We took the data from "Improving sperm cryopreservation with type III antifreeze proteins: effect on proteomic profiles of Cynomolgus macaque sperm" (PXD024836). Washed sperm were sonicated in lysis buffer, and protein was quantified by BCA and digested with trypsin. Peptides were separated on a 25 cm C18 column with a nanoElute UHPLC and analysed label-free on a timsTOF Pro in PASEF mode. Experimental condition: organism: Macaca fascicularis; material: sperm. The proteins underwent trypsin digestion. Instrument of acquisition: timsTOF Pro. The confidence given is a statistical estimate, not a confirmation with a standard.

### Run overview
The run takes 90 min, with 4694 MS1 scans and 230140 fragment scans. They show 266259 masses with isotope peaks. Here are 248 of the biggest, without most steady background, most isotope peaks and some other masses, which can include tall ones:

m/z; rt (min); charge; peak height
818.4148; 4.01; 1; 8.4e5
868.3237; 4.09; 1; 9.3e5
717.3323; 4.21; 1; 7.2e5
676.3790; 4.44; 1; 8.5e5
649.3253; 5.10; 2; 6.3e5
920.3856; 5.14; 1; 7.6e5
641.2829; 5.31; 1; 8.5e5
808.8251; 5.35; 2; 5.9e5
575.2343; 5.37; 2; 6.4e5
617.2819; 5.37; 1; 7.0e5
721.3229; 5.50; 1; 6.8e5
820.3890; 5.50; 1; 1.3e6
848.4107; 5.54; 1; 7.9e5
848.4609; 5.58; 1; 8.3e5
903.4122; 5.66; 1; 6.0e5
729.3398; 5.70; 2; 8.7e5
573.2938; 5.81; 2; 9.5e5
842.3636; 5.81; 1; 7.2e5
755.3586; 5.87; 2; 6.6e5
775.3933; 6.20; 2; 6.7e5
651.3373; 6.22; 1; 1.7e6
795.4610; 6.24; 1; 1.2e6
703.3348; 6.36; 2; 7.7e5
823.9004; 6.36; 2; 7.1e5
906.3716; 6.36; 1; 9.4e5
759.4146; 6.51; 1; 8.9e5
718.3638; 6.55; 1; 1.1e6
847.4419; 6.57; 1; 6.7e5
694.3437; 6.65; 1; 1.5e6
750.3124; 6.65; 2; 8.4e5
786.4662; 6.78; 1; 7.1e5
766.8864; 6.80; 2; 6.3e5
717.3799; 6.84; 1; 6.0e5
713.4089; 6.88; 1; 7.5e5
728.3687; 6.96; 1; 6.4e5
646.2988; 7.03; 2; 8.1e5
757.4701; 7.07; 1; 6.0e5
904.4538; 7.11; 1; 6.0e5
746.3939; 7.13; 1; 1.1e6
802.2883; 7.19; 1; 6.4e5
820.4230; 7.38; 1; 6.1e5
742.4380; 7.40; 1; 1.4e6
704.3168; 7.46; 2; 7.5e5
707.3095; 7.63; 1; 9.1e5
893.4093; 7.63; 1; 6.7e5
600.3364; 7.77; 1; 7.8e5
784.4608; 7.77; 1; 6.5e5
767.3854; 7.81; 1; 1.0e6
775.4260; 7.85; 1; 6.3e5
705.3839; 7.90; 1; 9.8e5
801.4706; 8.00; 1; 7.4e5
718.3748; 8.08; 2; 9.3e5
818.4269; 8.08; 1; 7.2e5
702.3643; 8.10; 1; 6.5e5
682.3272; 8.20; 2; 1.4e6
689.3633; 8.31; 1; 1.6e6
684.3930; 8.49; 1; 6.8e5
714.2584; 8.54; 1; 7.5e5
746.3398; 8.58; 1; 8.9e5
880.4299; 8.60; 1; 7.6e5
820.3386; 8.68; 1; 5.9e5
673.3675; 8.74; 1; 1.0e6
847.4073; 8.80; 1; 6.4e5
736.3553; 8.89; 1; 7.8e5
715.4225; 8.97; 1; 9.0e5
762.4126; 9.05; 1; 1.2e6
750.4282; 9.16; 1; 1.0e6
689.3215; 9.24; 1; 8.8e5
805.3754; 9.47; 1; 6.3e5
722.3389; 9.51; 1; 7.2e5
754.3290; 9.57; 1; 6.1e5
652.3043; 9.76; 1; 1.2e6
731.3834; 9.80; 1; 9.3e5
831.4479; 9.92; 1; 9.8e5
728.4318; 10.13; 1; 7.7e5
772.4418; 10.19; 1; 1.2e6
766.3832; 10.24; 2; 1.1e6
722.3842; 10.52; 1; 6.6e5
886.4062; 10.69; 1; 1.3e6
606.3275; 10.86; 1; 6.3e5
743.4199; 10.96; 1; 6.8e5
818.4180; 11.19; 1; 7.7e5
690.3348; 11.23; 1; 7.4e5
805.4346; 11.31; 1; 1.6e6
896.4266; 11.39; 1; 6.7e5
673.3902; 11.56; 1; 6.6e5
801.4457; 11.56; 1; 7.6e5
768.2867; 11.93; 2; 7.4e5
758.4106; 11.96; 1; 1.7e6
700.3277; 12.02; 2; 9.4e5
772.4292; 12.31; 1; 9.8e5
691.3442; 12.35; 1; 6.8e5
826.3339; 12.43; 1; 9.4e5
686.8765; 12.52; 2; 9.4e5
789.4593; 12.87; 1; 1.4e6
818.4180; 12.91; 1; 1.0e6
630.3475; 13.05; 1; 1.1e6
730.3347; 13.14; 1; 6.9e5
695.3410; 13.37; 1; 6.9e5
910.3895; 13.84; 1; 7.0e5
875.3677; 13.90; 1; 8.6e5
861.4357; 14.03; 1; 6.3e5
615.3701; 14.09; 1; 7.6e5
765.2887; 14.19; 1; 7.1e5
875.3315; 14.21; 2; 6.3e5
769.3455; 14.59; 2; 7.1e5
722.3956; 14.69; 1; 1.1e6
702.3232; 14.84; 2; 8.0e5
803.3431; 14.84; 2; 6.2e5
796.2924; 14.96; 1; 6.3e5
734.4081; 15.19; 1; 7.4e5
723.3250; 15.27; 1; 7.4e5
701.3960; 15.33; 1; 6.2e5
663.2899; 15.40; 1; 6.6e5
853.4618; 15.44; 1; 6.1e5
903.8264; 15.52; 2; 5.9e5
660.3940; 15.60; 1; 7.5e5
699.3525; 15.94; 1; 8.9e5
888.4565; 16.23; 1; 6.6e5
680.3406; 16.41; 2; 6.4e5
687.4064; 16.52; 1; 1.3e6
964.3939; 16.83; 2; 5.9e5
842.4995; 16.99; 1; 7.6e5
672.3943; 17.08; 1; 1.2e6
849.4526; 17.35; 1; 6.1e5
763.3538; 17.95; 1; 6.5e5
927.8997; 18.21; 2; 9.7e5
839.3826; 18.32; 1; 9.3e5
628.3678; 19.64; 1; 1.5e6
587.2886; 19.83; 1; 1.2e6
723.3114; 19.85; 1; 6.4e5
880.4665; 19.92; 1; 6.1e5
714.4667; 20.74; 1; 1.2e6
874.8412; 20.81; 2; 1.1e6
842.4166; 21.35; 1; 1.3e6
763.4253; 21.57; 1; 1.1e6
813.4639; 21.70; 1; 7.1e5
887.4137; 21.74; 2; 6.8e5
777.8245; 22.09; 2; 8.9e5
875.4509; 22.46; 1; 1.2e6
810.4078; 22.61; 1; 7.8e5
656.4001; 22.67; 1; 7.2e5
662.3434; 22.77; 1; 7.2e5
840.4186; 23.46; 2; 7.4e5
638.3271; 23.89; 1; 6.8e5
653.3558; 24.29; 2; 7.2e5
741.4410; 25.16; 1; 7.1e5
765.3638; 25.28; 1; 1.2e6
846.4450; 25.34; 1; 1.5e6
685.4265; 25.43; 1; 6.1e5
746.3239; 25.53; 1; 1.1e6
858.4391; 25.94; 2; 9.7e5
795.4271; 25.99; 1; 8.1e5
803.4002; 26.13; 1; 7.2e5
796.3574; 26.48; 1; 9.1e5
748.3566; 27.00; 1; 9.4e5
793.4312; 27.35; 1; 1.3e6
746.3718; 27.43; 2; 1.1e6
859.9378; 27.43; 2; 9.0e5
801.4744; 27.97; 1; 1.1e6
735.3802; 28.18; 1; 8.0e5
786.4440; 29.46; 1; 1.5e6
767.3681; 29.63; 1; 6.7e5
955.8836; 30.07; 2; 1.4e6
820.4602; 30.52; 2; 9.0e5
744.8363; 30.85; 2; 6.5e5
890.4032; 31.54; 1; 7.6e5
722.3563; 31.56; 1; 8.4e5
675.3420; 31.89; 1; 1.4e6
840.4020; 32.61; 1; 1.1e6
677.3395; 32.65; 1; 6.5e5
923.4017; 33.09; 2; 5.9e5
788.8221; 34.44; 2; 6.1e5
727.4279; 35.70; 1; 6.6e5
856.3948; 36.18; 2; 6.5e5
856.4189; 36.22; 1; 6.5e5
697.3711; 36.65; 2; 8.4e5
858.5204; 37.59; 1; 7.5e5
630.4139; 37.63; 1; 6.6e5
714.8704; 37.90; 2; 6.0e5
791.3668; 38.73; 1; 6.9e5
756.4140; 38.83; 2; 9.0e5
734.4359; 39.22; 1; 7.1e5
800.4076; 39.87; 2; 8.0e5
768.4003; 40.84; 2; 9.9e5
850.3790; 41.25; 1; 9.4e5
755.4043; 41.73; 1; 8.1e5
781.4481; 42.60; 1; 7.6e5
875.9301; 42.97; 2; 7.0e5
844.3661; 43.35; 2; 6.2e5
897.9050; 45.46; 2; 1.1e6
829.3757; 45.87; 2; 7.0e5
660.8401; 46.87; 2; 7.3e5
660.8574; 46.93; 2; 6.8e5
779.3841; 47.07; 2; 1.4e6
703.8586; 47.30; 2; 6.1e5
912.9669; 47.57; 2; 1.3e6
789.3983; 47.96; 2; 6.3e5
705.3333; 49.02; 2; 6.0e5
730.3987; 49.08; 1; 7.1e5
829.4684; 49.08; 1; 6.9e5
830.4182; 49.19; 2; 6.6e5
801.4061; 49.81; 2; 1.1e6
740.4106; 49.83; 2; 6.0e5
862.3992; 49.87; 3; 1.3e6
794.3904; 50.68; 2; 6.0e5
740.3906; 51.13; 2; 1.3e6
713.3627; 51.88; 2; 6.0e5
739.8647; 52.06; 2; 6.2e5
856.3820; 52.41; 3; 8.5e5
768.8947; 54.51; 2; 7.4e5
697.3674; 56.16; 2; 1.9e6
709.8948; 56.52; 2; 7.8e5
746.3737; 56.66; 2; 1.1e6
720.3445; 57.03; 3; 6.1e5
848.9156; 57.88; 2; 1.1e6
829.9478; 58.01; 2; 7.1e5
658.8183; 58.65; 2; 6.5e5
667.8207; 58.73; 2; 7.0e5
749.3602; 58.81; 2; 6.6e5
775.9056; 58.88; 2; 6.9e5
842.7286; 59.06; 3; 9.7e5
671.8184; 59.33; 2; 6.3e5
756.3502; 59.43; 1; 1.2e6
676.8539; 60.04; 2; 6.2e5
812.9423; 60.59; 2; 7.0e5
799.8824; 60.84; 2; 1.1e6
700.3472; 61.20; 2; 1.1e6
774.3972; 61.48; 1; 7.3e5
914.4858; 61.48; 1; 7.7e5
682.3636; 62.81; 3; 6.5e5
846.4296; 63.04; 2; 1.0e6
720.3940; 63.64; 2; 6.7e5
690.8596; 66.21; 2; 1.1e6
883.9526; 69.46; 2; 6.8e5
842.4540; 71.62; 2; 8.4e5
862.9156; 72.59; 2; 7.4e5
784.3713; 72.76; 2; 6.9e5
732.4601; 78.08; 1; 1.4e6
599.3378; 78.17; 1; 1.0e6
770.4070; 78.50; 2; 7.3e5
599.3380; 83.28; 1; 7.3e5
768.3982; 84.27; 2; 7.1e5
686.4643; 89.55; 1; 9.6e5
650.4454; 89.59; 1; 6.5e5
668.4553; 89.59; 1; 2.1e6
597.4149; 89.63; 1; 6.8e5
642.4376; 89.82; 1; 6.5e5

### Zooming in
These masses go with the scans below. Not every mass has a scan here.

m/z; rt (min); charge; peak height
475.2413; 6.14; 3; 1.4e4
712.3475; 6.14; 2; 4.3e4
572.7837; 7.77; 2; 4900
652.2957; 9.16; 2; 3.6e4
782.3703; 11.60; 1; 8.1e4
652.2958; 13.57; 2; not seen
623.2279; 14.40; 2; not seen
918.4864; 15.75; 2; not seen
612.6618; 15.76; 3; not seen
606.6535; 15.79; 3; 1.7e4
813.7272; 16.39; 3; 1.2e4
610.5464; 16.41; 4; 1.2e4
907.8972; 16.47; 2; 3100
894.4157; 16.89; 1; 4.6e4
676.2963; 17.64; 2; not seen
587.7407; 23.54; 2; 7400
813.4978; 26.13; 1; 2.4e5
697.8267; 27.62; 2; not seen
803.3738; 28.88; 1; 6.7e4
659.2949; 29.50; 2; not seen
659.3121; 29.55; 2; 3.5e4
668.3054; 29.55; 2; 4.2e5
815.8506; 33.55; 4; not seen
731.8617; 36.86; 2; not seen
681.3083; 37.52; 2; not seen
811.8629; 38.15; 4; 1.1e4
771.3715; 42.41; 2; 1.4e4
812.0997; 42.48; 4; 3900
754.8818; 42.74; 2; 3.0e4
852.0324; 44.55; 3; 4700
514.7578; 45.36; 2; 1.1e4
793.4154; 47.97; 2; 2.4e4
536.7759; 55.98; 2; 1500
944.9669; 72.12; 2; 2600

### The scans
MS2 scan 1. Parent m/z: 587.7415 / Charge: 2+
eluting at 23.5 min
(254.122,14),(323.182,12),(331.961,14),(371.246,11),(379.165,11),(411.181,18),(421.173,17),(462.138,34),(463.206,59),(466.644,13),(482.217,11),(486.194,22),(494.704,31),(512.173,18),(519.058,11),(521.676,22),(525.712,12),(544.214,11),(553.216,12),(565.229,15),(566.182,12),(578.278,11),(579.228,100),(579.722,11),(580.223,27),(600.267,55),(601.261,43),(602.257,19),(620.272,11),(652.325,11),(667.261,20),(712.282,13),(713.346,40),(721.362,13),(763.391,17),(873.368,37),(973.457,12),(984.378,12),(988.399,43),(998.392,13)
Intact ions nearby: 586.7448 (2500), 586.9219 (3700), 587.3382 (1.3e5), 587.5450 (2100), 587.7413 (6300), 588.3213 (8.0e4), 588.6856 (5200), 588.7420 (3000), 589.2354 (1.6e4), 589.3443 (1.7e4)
Best hit: WDC[+57.0215]LHC[+57.0215]QR - 99%
Marked peaks:
internal-C[+57.0215]LH	411.18
b3	462.14
y3	463.21
y7-NH3(2+)	486.19
y7(2+)	494.70
parent-NH3(2+)	579.23
y4	600.27
b5	712.28
y5	713.35
y6	873.37
y7	988.40

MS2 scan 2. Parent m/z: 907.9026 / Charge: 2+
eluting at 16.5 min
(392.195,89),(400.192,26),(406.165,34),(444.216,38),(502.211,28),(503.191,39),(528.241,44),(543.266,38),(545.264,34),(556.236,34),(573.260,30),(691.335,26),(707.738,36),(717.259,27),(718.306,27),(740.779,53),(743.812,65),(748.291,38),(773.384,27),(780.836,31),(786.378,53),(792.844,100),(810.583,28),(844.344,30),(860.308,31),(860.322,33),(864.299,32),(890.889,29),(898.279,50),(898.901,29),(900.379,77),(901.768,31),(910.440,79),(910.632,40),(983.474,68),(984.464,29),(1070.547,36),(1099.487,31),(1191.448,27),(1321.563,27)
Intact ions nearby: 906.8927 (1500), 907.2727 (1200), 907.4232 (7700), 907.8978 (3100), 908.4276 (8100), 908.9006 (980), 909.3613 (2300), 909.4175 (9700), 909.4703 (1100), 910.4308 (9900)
Best hit: MVVNEGSDGGQSVYHVH - 65%
Marked peaks:
b5-NH3	556.24
b5	573.26
b15(2+)	780.84
y15(2+)	792.84
parent-H2O(2+)	898.90
y9	983.47

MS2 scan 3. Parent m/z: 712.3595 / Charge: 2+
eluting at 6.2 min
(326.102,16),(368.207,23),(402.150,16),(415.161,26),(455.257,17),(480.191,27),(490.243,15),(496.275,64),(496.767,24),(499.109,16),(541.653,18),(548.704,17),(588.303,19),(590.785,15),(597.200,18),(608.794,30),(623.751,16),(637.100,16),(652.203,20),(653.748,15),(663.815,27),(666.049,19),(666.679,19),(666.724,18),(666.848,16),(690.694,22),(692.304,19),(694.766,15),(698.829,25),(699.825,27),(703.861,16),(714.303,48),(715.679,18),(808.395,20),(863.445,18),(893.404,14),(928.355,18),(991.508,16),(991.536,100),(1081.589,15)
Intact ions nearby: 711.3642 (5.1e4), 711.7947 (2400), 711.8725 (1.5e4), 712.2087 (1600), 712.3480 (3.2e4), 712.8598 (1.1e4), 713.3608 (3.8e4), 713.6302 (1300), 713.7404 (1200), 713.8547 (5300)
Best hit: GC[+57.0215]SKPPWRPPGGK - 60%
Marked peaks:
y5	455.26
y9(2+)	496.28
parent-NH3(2+)	703.86
y9	991.54

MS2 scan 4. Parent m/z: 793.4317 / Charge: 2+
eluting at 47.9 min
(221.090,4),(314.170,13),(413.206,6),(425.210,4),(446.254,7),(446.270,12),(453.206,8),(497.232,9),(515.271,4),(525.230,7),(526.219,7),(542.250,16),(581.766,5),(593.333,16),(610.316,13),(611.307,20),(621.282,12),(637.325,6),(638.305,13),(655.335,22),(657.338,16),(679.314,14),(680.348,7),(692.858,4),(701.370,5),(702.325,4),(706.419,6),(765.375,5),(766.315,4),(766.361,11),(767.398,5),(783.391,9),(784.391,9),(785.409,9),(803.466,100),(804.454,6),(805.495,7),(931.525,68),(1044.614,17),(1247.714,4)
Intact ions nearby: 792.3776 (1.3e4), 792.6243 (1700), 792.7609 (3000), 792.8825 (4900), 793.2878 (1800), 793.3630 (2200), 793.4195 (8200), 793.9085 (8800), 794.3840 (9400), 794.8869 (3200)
Best hit: LAENNIQPIFAVTR - 99%
Marked peaks:
b3	314.17
y4	446.27
b5-NH3	525.23
b5	542.25
y5	593.33
b6-H2O	637.33
b6-NH3	638.31
b6	655.34
y12-NH3(2+)	692.86
y12(2+)	701.37
y6	706.42
b7-H2O	765.38
b7-NH3	766.36
b7	783.39
y7	803.47
y8	931.53
y9	1044.61

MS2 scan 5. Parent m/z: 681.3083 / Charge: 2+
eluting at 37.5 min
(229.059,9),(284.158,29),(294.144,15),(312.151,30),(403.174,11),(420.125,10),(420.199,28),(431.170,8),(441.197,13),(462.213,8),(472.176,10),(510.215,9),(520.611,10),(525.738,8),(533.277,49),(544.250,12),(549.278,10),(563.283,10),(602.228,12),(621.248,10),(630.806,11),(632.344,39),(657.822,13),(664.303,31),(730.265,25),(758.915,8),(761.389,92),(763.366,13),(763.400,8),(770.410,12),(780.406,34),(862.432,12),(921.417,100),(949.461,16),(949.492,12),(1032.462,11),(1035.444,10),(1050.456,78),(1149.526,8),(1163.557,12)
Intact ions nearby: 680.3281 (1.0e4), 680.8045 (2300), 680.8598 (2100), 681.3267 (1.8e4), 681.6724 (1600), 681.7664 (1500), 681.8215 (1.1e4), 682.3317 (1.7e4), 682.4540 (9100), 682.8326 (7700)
Best hit: [+26.0157]-EGVEC[+57.0215]EVINMR - 85%
Marked peaks:
a3	284.16
b3-H2O	294.14
b3	312.15
y3-NH3	403.17
y3	420.20
b4	441.20
y8(2+)	525.74
y4	533.28
y5	632.34
b6	730.27
y6	761.39
y7	921.42
y8-H2O	1032.46
y8	1050.46
y9	1149.53

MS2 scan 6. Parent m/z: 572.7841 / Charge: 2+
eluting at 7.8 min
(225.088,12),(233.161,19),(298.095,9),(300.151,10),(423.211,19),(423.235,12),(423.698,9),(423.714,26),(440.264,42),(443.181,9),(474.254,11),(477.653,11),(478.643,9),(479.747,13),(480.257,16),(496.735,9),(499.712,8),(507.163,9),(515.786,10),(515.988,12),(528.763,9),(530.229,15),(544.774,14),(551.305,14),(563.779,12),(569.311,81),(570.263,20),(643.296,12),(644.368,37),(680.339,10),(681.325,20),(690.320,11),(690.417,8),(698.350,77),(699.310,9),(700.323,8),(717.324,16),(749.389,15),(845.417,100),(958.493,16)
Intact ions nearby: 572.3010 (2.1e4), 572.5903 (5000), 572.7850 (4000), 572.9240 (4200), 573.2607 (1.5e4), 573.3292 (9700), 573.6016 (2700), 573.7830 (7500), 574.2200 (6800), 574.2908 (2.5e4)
Best hit: GEIFEEHRK - 99%
Marked peaks:
b3	300.15
y6(2+)	423.21
y3-NH3	423.24
y3	440.26
y7(2+)	479.75
y4-H2O	551.31
parent-H2O(2+)	563.78
y4	569.31
y5-H2O	680.34
y5-NH3	681.33
y5	698.35
y6	845.42
y7	958.49

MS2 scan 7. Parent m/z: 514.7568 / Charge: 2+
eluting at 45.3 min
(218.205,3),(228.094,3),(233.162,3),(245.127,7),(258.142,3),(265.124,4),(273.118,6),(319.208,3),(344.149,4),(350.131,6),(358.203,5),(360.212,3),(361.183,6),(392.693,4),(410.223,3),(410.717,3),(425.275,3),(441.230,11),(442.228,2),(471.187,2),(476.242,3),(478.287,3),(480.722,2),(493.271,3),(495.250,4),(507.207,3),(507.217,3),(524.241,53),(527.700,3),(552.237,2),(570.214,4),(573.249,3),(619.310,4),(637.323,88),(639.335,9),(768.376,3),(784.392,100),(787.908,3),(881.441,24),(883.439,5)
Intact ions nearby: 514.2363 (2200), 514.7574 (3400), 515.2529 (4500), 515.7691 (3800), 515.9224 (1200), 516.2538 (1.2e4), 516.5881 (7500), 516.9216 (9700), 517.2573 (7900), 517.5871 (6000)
Best hit: FPFLYADR - 99%
Marked peaks:
b2	245.13
y2-NH3	273.12
y3-NH3	344.15
internal-YAD	350.13
y3	361.18
y6(2+)	392.69
y7(2+)	441.23
y4-NH3	507.22
y4	524.24
y5-H2O	619.31
y5	637.32
y6	784.39
y7	881.44

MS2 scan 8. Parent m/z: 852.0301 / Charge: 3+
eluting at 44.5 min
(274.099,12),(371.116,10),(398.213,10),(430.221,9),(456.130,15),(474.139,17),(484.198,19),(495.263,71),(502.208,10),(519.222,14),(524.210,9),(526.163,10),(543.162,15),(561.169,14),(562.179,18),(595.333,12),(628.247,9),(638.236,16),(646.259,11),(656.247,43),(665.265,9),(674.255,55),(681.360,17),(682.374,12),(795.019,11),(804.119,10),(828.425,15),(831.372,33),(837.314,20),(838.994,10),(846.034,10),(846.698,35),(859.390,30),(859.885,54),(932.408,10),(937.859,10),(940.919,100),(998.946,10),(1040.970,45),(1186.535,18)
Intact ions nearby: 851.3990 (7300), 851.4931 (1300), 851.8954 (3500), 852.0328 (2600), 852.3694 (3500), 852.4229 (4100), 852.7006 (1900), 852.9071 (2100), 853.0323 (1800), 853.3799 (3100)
Best hit: GDN[+0.9840]GESIYGPTFEDENFSVPHNK - 85%
Marked peaks:
internal-GES	274.10
y3	398.21
b5-H2O	456.13
b5	474.14
y4	495.26
b6-H2O	543.16
b6	561.17
a7	646.26
b7-H2O	656.25
b7	674.26
y6	681.36
y7	828.43
b8	837.31
parent-H2O(3+)	846.03
y15(2+)	859.39
y15(2+) iso1	859.89
y16-NH3(2+)	932.41
y16(2+)	940.92
y18(2+)	1040.97
y10	1186.54

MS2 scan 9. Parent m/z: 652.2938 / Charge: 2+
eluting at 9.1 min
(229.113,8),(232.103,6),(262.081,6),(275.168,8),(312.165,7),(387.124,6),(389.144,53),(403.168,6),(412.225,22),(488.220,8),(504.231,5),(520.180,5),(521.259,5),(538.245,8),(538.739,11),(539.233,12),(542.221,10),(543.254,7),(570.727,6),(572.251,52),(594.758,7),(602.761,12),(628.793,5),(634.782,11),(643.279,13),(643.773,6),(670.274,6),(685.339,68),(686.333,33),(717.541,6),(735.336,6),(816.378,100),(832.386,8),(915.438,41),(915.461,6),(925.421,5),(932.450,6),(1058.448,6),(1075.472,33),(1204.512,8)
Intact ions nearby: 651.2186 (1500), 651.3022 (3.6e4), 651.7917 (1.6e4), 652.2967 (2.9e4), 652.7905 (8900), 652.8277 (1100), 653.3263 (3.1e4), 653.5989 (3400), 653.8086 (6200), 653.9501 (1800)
Best hit: VEC[+57.0215]VMLC[+57.0215]HGAK - 99%
Marked peaks:
b2	229.11
y3	275.17
b3	389.14
y4	412.23
internal-EC[+57.0215]VM	520.18
y9(2+)	538.25
y5	572.25
y10(2+)	602.76
parent-NH3(2+)	643.77
y6	685.34
y7	816.38
y8	915.44
y9-NH3	1058.45
y9	1075.47
y10	1204.51

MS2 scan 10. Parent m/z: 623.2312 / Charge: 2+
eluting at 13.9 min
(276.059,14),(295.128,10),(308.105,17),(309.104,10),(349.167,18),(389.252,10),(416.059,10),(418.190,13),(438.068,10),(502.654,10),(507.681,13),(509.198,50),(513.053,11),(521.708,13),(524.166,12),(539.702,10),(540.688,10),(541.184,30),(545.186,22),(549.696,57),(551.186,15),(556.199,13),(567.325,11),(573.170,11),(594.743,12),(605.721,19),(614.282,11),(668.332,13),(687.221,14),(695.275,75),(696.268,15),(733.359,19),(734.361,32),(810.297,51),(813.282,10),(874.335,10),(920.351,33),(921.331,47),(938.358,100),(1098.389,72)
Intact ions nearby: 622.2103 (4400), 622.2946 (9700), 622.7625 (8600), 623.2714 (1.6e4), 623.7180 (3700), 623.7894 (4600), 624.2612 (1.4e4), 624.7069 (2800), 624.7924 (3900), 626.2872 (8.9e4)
Best hit: FC[+57.0215]QDWC[+57.0215]DSK - 99%
Marked peaks:
b2	308.11
y3	349.17
y4	509.20
y8-H2O(2+)	540.69
y8-NH3(2+)	541.18
y8(2+)	549.70
b4	551.19
y5	695.28
y6	810.30
y7-H2O	920.35
y7-NH3	921.33
y7	938.36
y8	1098.39

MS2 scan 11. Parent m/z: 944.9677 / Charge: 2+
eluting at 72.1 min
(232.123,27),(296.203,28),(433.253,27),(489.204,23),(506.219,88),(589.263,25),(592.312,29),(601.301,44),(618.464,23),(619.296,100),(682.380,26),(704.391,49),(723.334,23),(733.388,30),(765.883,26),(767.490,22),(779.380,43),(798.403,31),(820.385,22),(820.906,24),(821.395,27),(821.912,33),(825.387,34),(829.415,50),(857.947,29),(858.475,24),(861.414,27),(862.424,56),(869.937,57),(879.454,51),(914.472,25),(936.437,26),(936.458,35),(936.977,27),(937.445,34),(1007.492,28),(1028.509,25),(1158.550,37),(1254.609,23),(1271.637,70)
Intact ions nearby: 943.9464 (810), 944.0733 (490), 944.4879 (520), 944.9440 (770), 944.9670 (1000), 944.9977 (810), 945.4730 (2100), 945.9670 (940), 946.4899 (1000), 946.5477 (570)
Best hit: LNDYLIENTMHVLTVN - 90%
Marked peaks:
b4	506.22
b5	619.30
y6	682.38
b14(2+)	829.42
b15-H2O(2+)	869.94
y8	914.47
parent-NH3(2+)	936.46
y9	1028.51

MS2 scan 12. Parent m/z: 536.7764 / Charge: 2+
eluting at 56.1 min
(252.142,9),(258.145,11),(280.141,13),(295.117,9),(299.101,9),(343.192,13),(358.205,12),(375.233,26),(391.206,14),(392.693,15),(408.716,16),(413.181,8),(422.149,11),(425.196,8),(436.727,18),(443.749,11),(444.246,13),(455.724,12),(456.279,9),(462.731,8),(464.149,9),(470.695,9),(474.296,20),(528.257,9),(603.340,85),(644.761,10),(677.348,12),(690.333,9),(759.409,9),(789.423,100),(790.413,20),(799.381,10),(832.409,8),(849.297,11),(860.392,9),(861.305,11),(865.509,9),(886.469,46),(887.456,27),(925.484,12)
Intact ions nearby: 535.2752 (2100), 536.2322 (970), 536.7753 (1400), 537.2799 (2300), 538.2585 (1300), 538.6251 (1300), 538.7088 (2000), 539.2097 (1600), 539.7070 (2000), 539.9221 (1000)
Best hit: WPWEVSLR - 99%
Marked peaks:
y3-NH3	358.21
y3	375.23
internal-PWE	413.18
y7(2+)	443.75
y4	474.30
parent-NH3(2+)	528.26
y5	603.34
y6	789.42
y7	886.47

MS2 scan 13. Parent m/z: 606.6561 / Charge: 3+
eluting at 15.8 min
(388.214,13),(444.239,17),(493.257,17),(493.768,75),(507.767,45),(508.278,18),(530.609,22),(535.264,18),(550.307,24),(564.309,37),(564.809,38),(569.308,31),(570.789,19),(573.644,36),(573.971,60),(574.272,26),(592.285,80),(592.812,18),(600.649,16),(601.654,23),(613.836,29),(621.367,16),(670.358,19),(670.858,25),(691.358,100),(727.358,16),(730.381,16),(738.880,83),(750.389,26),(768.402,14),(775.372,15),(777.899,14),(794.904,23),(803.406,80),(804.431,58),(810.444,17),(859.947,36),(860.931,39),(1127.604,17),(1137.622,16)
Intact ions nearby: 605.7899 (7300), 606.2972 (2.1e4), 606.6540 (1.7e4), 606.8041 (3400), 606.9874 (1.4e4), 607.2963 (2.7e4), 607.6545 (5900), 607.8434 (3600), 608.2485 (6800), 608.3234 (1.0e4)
Best hit: VLEHTTHT[-18.0106]LLVGESATK - 80%
Marked peaks:
y4-H2O	388.21
b9(2+)	507.77
y5	535.26
b10(2+)	564.31
b10(2+) iso1	564.81
y11(2+)	569.31
y6-H2O	574.27
y6	592.29
parent-H2O(3+)	600.65
b11(2+)	613.84
y13(2+)	670.36
y13(2+) iso1	670.86
y7	691.36
y14-NH3(2+)	730.38
y14(2+)	738.88
b14(2+)	750.39
y15-NH3(2+)	794.90
y15(2+)	803.41
y8	804.43
y16(2+)	859.95
b10	1127.60
y11	1137.62

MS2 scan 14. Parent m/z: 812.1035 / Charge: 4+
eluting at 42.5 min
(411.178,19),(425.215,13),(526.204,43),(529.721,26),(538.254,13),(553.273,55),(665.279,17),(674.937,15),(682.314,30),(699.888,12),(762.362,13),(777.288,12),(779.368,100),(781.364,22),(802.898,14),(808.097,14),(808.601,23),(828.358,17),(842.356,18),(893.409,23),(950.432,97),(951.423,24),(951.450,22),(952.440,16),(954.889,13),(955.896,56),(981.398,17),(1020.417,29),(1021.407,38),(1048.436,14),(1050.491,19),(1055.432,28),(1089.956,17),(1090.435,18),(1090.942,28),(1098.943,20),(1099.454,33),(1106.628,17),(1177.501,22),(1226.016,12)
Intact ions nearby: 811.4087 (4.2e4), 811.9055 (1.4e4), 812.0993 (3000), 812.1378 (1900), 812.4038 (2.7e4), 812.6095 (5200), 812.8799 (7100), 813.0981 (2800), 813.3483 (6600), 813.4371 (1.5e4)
Best hit: LHC[+57.0215]N[+0.9840]SAC[+57.0215]LTNTIHC[+57.0215]PEEASVGNPEGAFMK - 60%; LHC[+57.0215]NSAC[+57.0215]LTN[+0.9840]TIHC[+57.0215]PEEASVGNPEGAFMK - 20%
These differ only in where the modification sits.
Marked peaks under the best match:
b3	411.18
y3	425.22
b4	526.20
b9(2+)	529.72
y5	553.27
y6-NH3	665.28
y6	682.31
y7	779.37
b14(2+)	842.36
y8	893.41
y9	950.43
b18(2+)	1055.43
b19-H2O(2+)	1089.96
b19-NH3(2+)	1090.44
b19-NH3(2+) iso1	1090.94
b19(2+)	1098.94
b19(2+) iso1	1099.45

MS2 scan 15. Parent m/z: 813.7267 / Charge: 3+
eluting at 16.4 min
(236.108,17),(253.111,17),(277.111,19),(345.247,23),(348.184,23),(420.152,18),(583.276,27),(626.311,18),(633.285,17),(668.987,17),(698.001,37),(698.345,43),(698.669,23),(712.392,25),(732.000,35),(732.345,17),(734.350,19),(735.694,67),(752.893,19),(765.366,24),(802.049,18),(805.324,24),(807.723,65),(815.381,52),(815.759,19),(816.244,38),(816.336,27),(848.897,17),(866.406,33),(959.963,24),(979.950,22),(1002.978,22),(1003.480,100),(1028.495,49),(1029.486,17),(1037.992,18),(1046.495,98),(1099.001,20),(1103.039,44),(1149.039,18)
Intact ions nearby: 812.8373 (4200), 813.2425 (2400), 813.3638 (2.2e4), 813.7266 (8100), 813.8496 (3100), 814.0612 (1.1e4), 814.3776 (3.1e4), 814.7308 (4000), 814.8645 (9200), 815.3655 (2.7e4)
Best hit: SFISSSVHQTSLHNSDTEHVVK - 90%
Marked peaks:
y3	345.25
y6-NH3(2+)	348.18
y10(2+)	583.28
y19(3+)	698.00
y6	712.39
y20(3+)	735.69
parent-H2O(3+)	807.72
y15(2+)	866.41
y18(2+)	1002.98
y9	1028.50
y19-NH3(2+)	1037.99
y19(2+)	1046.50
y20(2+)	1103.04

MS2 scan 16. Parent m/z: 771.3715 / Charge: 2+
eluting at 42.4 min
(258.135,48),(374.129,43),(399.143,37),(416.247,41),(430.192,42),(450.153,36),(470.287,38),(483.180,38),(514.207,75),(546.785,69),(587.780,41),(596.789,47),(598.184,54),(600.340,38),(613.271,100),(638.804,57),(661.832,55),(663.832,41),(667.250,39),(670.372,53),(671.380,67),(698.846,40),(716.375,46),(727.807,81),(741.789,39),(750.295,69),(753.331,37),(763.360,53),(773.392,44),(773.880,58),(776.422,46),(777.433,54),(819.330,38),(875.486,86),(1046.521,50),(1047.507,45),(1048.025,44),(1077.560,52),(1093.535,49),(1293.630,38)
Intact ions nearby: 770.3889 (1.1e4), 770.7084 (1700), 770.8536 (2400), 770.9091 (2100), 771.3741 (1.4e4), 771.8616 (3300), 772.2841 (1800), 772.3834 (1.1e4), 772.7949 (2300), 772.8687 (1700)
Best hit: FTTDDSVC[+57.0215]VLGISK - 90%
Marked peaks:
y11-H2O(2+)	587.78
y11(2+)	596.79
y12-NH3(2+)	638.80
b6	667.25
y7	776.42
y8	875.49
y10	1077.56
y12	1293.63

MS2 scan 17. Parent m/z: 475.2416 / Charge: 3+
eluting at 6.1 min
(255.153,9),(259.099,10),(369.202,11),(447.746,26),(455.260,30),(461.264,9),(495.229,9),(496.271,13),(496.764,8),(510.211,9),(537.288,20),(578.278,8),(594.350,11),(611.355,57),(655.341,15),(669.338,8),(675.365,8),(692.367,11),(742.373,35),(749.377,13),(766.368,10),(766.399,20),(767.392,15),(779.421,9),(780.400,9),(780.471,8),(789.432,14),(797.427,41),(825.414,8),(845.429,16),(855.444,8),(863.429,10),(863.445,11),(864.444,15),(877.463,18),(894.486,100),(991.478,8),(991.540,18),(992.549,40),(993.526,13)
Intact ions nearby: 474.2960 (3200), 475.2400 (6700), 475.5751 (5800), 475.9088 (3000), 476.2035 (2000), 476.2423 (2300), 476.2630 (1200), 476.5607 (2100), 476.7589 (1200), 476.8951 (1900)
Best hit: GC[+57.0215]SKPPWRPPGGK - 90%
Marked peaks:
y8(2+)	447.75
y5	455.26
y9(2+)	496.27
internal-PPWR	537.29
y6	611.36
y7-NH3	780.40
y7	797.43
y8-NH3	877.46
y8	894.49
y9	991.54

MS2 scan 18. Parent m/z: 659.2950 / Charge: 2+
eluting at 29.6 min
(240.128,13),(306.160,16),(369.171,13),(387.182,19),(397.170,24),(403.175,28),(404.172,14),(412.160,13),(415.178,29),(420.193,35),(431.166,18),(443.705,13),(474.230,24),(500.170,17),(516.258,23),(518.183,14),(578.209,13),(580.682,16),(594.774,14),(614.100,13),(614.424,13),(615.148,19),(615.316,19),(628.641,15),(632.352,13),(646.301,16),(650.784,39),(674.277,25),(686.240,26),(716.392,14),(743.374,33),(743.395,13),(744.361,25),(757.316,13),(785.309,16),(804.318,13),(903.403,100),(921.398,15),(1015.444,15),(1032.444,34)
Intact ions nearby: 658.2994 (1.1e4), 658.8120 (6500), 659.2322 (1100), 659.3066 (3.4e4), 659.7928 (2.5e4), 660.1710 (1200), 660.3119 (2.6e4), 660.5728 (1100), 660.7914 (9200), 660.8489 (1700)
Against scan 5, this peptide measures about 44.03 Da lighter. Recurring here: that scan's y3 and y5. Moved by the same mass: scan 5's b6 to 686.24.
Best hit: EGVEC[+57.0215]E[-18.0106]VINMR - 90%
Marked peaks:
y2	306.16
a4	387.18
b4-H2O	397.17
y3-NH3	403.18
b4	415.18
y3	420.19
y7-NH3(2+)	443.71
y4-NH3	516.26
y10(2+)	594.77
y5-NH3	615.32
y5	632.35
parent-NH3(2+)	650.78
b6	686.24
y6	743.40
a7	757.32
b7	785.31
y7	903.40
y8-NH3	1015.44
y8	1032.44

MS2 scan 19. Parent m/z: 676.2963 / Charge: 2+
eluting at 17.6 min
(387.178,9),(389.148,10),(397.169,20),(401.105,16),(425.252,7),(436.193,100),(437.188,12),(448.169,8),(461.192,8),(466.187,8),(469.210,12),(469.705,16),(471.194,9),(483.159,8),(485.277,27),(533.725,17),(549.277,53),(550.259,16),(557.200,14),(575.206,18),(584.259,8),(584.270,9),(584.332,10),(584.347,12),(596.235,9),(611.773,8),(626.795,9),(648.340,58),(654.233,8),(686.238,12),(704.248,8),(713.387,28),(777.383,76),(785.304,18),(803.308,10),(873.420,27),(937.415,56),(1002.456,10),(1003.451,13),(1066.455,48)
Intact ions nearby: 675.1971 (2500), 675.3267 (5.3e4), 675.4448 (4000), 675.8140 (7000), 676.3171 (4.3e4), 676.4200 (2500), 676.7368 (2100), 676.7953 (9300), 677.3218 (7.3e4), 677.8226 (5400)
Compared with scan 18, this peptide measures about 34.00 Da heavier. Moved by the same mass, divided by the ion's charge: scan 18's y6 to 777.38, y7 to 937.42, y8 to 1066.46, y10(2+) to 611.77.
Best hit: EGVEC[+57.0215]EVINM[+15.9949]R - 99%
Marked peaks:
b4-H2O	397.17
y3	436.19
y7(2+)	469.21
y4-CH4SO	485.28
y8(2+)	533.73
y4	549.28
b5-H2O	557.20
b5	575.21
y5-CH4SO	584.35
y10(2+)	611.77
y5	648.34
b6-H2O	686.24
b6	704.25
y6-CH4SO	713.39
y6	777.38
b7-H2O	785.30
b7	803.31
y7-CH4SO	873.42
y7	937.42
y8-CH4SO	1002.46
y8	1066.46

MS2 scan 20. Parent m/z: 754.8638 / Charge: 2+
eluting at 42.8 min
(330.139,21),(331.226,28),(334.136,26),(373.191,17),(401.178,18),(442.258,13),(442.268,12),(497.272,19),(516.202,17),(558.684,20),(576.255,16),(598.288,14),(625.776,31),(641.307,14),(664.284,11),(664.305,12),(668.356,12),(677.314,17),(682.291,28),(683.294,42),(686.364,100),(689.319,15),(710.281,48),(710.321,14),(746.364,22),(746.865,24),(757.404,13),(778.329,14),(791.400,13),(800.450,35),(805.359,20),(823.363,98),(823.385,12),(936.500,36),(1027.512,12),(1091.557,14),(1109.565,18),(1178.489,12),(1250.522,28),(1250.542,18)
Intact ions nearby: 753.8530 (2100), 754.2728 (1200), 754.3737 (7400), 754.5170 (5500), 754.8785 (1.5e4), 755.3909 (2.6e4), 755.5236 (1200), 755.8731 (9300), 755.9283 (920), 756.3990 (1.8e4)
Best hit: [-17.0265]-QAFADGHLPEEALK - 99%
Marked peaks:
b3	330.14
y3	331.23
internal-FAD	334.14
b4	401.18
y4-H2O	442.27
y9(2+)	497.27
b5	516.20
y6-H2O	668.36
y6	686.36
b7	710.28
parent-NH3(2+)	746.36
parent-NH3(2+) iso1	746.87
b8-H2O	805.36
b8	823.36
y8	936.50
b11	1178.49

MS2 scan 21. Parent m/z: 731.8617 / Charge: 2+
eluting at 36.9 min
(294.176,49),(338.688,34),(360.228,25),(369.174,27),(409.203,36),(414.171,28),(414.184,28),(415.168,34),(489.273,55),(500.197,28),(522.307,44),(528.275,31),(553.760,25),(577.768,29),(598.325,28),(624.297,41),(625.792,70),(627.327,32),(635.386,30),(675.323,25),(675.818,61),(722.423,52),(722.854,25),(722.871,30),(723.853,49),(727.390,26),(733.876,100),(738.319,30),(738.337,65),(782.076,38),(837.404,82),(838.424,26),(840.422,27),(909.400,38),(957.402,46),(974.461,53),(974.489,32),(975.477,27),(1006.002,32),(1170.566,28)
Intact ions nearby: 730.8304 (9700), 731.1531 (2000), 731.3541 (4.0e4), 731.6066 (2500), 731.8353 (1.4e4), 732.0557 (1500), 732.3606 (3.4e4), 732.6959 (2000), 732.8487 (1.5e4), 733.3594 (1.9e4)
Best hit: LVFEHVNNTDFK - 99%
Marked peaks:
y2	294.18
b3	360.23
y3	409.20
b4	489.27
y5	624.30
y10(2+)	625.79
y11(2+)	675.32
parent-H2O(2+)	722.87
y6	738.34
y7	837.40
y8	974.46

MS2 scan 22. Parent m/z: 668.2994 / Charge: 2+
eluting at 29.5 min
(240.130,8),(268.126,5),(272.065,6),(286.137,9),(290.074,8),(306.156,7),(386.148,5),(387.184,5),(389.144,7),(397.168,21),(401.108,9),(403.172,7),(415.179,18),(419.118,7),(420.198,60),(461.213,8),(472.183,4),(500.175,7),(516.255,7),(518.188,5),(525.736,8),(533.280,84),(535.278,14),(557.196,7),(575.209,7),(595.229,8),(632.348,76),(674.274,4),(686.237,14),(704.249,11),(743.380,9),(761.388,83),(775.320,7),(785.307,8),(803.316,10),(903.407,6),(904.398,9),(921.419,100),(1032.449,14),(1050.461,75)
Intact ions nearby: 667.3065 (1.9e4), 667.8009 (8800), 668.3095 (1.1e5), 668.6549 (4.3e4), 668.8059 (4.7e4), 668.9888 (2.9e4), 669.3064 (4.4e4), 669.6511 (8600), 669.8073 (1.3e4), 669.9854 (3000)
Compared with scan 19, the neutral mass is about 15.99 Da lighter. The peaks in common include that scan's b5, b6 and b7. Shifted by that mass: scan 19's y3 to 420.20, y4 to 533.28, y5 to 632.35, y6 to 761.39, y7 to 921.42.
Best hit: EGVEC[+57.0215]EVINMR - 99%
Marked peaks:
b3-H2O	268.13
b3	286.14
y2	306.16
a4	387.18
internal-VEC[+57.0215]	389.14
b4-H2O	397.17
internal-EC[+57.0215]E-H2O	401.11
y3-NH3	403.17
b4	415.18
internal-EC[+57.0215]E	419.12
y3	420.20
y7(2+)	461.21
y4-NH3	516.26
internal-VEC[+57.0215]E	518.19
y8(2+)	525.74
y4	533.28
b5-H2O	557.20
b5	575.21
y5	632.35
b6-H2O	686.24
b6	704.25
y6-H2O	743.38
y6	761.39
a7	775.32
b7-H2O	785.31
b7	803.32
y7-H2O	903.41
y7-NH3	904.40
y7	921.42
y8-H2O	1032.45
y8	1050.46

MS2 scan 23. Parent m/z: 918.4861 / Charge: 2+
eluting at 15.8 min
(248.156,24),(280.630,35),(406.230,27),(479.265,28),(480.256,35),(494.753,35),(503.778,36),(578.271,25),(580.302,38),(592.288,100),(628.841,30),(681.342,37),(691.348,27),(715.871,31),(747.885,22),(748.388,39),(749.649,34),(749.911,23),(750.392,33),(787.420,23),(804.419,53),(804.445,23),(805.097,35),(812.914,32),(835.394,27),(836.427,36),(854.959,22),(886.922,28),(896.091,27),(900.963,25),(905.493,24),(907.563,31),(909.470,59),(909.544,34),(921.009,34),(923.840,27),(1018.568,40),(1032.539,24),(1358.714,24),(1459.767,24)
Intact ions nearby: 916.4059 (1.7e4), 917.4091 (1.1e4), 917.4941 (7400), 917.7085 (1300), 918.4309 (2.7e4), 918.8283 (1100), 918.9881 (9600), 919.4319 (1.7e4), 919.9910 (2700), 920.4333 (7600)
Best hit: VLEHTTHTLLVGESATK - 99%
Marked peaks:
y2	248.16
y4	406.23
b4	479.27
b5	580.30
y6	592.29
y12(2+)	628.84
b6	681.34
y7	691.35
b13(2+)	715.87
y14(2+)	747.89
y14(2+) iso1	748.39
b14-H2O(2+)	750.39
y8-NH3	787.42
y8	804.45
b16-H2O(2+)	836.43
parent-H2O(2+)	909.47
y10	1018.57
b9	1032.54

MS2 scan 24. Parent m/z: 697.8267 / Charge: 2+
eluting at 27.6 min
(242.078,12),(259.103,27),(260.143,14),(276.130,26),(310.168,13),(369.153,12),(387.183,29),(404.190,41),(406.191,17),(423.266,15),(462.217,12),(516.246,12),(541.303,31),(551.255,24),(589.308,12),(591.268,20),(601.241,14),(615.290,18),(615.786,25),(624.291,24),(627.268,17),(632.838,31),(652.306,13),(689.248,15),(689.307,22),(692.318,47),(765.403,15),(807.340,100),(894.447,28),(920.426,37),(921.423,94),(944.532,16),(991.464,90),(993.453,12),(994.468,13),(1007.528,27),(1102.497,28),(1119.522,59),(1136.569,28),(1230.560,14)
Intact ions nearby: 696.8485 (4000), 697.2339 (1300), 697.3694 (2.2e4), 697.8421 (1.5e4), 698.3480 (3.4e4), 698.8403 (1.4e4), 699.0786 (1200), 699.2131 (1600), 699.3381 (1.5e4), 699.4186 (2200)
Best hit: FQQAIDTWEEK - 99%
Marked peaks:
b2-NH3	259.10
b2	276.13
y3-H2O	387.18
b3	404.19
y9-H2O(2+)	551.26
y4	591.27
y10-H2O(2+)	615.29
y10-NH3(2+)	615.79
y10(2+)	624.29
parent-NH3(2+)	689.31
y5	692.32
y6	807.34
y7	920.43
y8	991.46
y9-NH3	1102.50
y9	1119.52
y10-NH3	1230.56
Another precursor seems to contribute: MKELEDNLLYK, 2+, precursor 698.36. Ions: y6 765.40, y7 894.45, y8 1007.53, y9 1136.57

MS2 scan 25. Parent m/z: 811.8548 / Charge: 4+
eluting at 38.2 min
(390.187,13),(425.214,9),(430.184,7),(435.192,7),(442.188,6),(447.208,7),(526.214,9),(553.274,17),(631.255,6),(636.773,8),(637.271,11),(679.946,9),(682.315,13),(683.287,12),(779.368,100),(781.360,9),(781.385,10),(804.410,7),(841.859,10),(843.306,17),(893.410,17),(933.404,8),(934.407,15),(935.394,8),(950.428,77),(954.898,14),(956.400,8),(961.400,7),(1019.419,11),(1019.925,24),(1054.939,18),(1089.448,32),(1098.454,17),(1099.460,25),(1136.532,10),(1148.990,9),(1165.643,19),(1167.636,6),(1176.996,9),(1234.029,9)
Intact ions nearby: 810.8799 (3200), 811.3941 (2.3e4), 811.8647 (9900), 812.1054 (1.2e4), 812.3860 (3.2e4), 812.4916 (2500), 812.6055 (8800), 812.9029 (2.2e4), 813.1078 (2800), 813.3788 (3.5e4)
Best hit: LHC[+57.0215]NSAC[+57.0215]LTNTIHC[+57.0215]PEEASVGNPEGAFMK - 99%
Marked peaks:
y7(2+)	390.19
y3	425.21
y8(2+)	447.21
y5	553.27
b11(2+)	636.77
b11(2+) iso1	637.27
b17(3+)	679.95
y6	682.32
b6	683.29
y7	779.37
b14(2+)	841.86
b7	843.31
y8	893.41
y9-NH3	933.40
y9	950.43
b16(2+)	954.90
b8	956.40
b17(2+)	1019.42
b17(2+) iso1	1019.93
b18(2+)	1054.94
b19-H2O(2+)	1089.45
b19(2+)	1098.45
y11	1136.53

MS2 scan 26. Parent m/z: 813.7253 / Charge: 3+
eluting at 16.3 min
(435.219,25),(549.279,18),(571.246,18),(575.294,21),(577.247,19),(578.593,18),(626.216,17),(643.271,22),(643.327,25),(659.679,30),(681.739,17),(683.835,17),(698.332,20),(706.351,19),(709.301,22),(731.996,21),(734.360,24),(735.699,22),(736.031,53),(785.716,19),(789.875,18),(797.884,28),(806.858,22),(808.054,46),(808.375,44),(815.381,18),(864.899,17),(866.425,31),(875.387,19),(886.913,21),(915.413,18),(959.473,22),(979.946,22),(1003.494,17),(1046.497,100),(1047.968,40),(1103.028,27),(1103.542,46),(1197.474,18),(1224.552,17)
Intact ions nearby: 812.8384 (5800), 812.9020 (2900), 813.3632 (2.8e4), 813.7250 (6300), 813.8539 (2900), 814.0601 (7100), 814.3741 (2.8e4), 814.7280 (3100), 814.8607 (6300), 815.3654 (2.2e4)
The same precursor as scan 15 and at about the same time. Shared peaks include that scan's y15(2+), y19(2+), y20(2+) and y20(3+).
Best hit: SFISSSVHQTSLHNSDTEHVVK - 90%
Marked peaks:
b4	435.22
b13(2+)	706.35
y20(3+)	735.70
y20(3+) iso1	736.03
y14(2+)	797.88
parent-NH3(3+)	808.05
y15(2+)	866.43
y17(2+)	959.47
y19(2+)	1046.50
b19(2+)	1047.97
y20(2+)	1103.03

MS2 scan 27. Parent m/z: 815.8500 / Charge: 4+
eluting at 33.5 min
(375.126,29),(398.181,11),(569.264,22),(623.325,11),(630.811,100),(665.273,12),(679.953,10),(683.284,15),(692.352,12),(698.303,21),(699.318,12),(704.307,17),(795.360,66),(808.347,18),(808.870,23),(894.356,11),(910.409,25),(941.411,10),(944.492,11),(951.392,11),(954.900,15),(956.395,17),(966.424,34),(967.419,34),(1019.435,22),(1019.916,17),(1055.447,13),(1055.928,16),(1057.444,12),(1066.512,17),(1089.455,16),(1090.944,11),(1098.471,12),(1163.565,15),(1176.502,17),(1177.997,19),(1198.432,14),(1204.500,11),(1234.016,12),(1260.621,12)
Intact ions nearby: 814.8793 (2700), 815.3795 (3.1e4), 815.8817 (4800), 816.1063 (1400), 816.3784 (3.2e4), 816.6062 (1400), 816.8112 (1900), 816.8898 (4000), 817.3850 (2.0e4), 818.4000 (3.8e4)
Relative to scan 25, the neutral mass is about 15.98 Da heavier. Recurring here: that scan's b6, b8, b16(2+), b17(2+), b17(3+) and b19(2+). Moved by the same mass, divided by the ion's charge: scan 25's y5 to 569.26, y6 to 698.30, y7 to 795.36, y7(2+) to 398.18, y9 to 966.42.
Best hit: LHC[+57.0215]NSAC[+57.0215]LTNTIHC[+57.0215]PEEASVGNPEGAFM[+15.9949]K - 90%
Marked peaks:
y7(2+)	398.18
y5	569.26
b6-H2O	665.27
b17(3+)	679.95
b6	683.28
y6	698.30
y7	795.36
b16(2+)	954.90
b8	956.40
y9	966.42
y9 iso1	967.42
b17(2+)	1019.44
b9	1057.44
b19-H2O(2+)	1089.46
b19(2+)	1098.47
b21(2+)	1176.50

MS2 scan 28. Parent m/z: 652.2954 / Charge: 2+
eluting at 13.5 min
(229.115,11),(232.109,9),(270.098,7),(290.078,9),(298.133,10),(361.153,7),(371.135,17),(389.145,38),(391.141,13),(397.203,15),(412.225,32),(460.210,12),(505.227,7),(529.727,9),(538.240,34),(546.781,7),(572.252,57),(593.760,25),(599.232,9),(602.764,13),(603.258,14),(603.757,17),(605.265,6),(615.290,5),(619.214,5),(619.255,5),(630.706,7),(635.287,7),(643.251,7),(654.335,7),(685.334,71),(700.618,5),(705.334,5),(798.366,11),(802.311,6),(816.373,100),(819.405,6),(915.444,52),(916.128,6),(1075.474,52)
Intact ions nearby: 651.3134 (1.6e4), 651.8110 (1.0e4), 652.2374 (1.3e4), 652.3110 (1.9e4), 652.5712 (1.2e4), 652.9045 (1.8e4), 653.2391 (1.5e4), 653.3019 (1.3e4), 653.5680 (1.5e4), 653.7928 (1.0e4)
Same precursor as scan 9, but 4 min later. Shared peaks include that scan's y4, y5, y6, y7, y8, y9, y9(2+) and y10(2+).
Best hit: VEC[+57.0215]VMLC[+57.0215]HGAK - 99%
Marked peaks:
b2	229.12
internal-EC[+57.0215]	290.08
a3	361.15
b3-H2O	371.14
b3	389.15
internal-C[+57.0215]VM	391.14
y4	412.23
y9-NH3(2+)	529.73
y9(2+)	538.24
y5	572.25
y10-H2O(2+)	593.76
y10(2+)	602.76
b5	619.26
y6	685.33
y7	816.37
y8	915.44
y9	1075.47

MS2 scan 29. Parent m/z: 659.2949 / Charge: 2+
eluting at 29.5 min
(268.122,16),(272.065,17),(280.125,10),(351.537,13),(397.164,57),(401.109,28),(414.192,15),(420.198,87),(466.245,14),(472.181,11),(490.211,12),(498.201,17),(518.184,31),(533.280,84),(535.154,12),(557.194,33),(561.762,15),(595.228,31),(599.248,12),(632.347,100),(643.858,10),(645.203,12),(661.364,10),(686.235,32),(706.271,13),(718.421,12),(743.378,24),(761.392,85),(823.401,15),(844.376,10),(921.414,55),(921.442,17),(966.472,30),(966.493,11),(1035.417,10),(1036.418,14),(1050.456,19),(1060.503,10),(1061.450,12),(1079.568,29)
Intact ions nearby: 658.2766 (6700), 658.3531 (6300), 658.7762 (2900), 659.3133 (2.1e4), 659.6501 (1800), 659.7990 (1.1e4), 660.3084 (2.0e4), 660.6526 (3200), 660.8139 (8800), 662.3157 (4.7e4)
Relative to scan 22, this peptide measures about 18.01 Da lighter. The peaks in common include scan 22's y3, y4, y5, y6, y7 and y8. Shifted by that mass: scan 22's b3 to 268.12, b4 to 397.16, b5 to 557.19, b6 to 686.24.
Best hit: [-18.0106]-EGVEC[+57.0215]EVINMR - 75%
Marked peaks:
b3	268.12
b4	397.16
y3	420.20
internal-VEC[+57.0215]E	518.18
y4	533.28
b5	557.19
y5	632.35
b6	686.24
y6-H2O	743.38
y6	761.39
y7	921.41
y8	1050.46

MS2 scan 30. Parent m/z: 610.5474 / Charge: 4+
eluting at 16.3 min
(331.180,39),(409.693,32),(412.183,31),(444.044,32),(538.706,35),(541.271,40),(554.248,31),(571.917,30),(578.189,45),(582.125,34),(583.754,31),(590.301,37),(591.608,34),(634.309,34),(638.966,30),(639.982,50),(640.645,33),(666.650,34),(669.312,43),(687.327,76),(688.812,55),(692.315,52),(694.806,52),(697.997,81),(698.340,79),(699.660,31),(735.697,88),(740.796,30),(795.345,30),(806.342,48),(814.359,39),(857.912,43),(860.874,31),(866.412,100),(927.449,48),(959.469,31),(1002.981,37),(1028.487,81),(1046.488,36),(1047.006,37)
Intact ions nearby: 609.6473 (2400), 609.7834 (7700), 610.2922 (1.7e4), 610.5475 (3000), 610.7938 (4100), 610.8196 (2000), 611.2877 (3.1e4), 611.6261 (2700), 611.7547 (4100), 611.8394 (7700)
The same neutral mass as scan 15, at another charge and at about the same time. Shared peaks include scan 15's y9, y15(2+), y18(2+), y19(2+), y19(3+) and y20(3+).
Best hit: SFISSSVHQTSLHNSDTEHVVK - 90%
Marked peaks:
y17(3+)	639.98
y19(3+)	698.00
y20(3+)	735.70
y15-NH3(2+)	857.91
y15(2+)	866.41
y17(2+)	959.47
y18(2+)	1002.98
y9	1028.49
y19(2+)	1046.49

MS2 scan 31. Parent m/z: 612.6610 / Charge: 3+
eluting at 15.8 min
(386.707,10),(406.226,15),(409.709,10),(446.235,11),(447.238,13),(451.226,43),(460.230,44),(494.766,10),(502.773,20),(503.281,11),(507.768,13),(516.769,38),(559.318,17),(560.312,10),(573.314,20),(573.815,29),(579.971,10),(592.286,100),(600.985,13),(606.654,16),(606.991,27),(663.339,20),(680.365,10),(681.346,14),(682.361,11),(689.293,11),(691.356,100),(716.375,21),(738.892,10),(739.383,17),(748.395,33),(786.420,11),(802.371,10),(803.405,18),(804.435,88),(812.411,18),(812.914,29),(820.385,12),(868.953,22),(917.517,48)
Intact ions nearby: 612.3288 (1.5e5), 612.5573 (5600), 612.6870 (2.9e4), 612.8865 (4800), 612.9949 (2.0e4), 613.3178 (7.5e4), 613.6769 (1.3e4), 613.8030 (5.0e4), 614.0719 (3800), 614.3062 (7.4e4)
Same neutral mass as scan 23, at another charge and at about the same time. Shared peaks include that scan's b6, y4, y6, y7 and y8.
Best hit: VLEHTTHTLLVGESATK - 99%
Marked peaks:
y4	406.23
b7(2+)	409.71
b8-H2O(2+)	451.23
b8(2+)	460.23
b9-H2O(2+)	507.77
b9(2+)	516.77
b10(2+)	573.31
y6	592.29
parent-H2O(3+)	606.65
parent-NH3(3+)	606.99
b6-H2O	663.34
b6	681.35
y7	691.36
y14-H2O(2+)	738.89
y14-NH3(2+)	739.38
y8-H2O	786.42
y15-H2O(2+)	803.41
y8	804.44
y15(2+)	812.41
y15(2+) iso1	812.91
y16(2+)	868.95
y9	917.52

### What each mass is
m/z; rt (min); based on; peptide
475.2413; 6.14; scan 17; GC[+57.0215]SKPPWRPPGGK
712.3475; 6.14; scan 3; GC[+57.0215]SKPPWRPPGGK (uncertain)
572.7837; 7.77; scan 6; GEIFEEHRK
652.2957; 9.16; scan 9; VEC[+57.0215]VMLC[+57.0215]HGAK
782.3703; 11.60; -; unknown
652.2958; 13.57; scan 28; VEC[+57.0215]VMLC[+57.0215]HGAK
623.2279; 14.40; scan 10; FC[+57.0215]QDWC[+57.0215]DSK
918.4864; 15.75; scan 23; VLEHTTHTLLVGESATK
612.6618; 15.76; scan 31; VLEHTTHTLLVGESATK
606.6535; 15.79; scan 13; VLEHTTHT[-18.0106]LLVGESATK (uncertain)
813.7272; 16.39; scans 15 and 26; SFISSSVHQTSLHNSDTEHVVK
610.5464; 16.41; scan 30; SFISSSVHQTSLHNSDTEHVVK
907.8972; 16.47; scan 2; MVVNEGSDGGQSVYHVH (uncertain)
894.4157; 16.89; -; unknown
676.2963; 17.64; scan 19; EGVEC[+57.0215]EVINM[+15.9949]R
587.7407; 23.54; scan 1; WDC[+57.0215]LHC[+57.0215]QR
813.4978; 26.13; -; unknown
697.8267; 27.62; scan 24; FQQAIDTWEEK
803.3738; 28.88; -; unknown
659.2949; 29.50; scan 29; [-18.0106]-EGVEC[+57.0215]EVINMR (uncertain)
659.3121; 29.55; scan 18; EGVEC[+57.0215]E[-18.0106]VINMR
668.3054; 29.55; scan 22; EGVEC[+57.0215]EVINMR
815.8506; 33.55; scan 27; LHC[+57.0215]NSAC[+57.0215]LTNTIHC[+57.0215]PEEASVGNPEGAFM[+15.9949]K
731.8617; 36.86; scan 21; LVFEHVNNTDFK
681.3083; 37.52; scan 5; [+26.0157]-EGVEC[+57.0215]EVINMR
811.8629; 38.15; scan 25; LHC[+57.0215]NSAC[+57.0215]LTNTIHC[+57.0215]PEEASVGNPEGAFMK
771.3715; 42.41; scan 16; FTTDDSVC[+57.0215]VLGISK
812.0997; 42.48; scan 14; LHC[+57.0215]N[+0.9840]SAC[+57.0215]LTNTIHC[+57.0215]PEEASVGNPEGAFMK (uncertain)
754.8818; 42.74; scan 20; [-17.0265]-QAFADGHLPEEALK
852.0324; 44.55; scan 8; GDN[+0.9840]GESIYGPTFEDENFSVPHNK
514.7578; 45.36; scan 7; FPFLYADR
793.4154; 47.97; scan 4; LAENNIQPIFAVTR
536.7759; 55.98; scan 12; WPWEVSLR
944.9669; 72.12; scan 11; LNDYLIENTMHVLTVN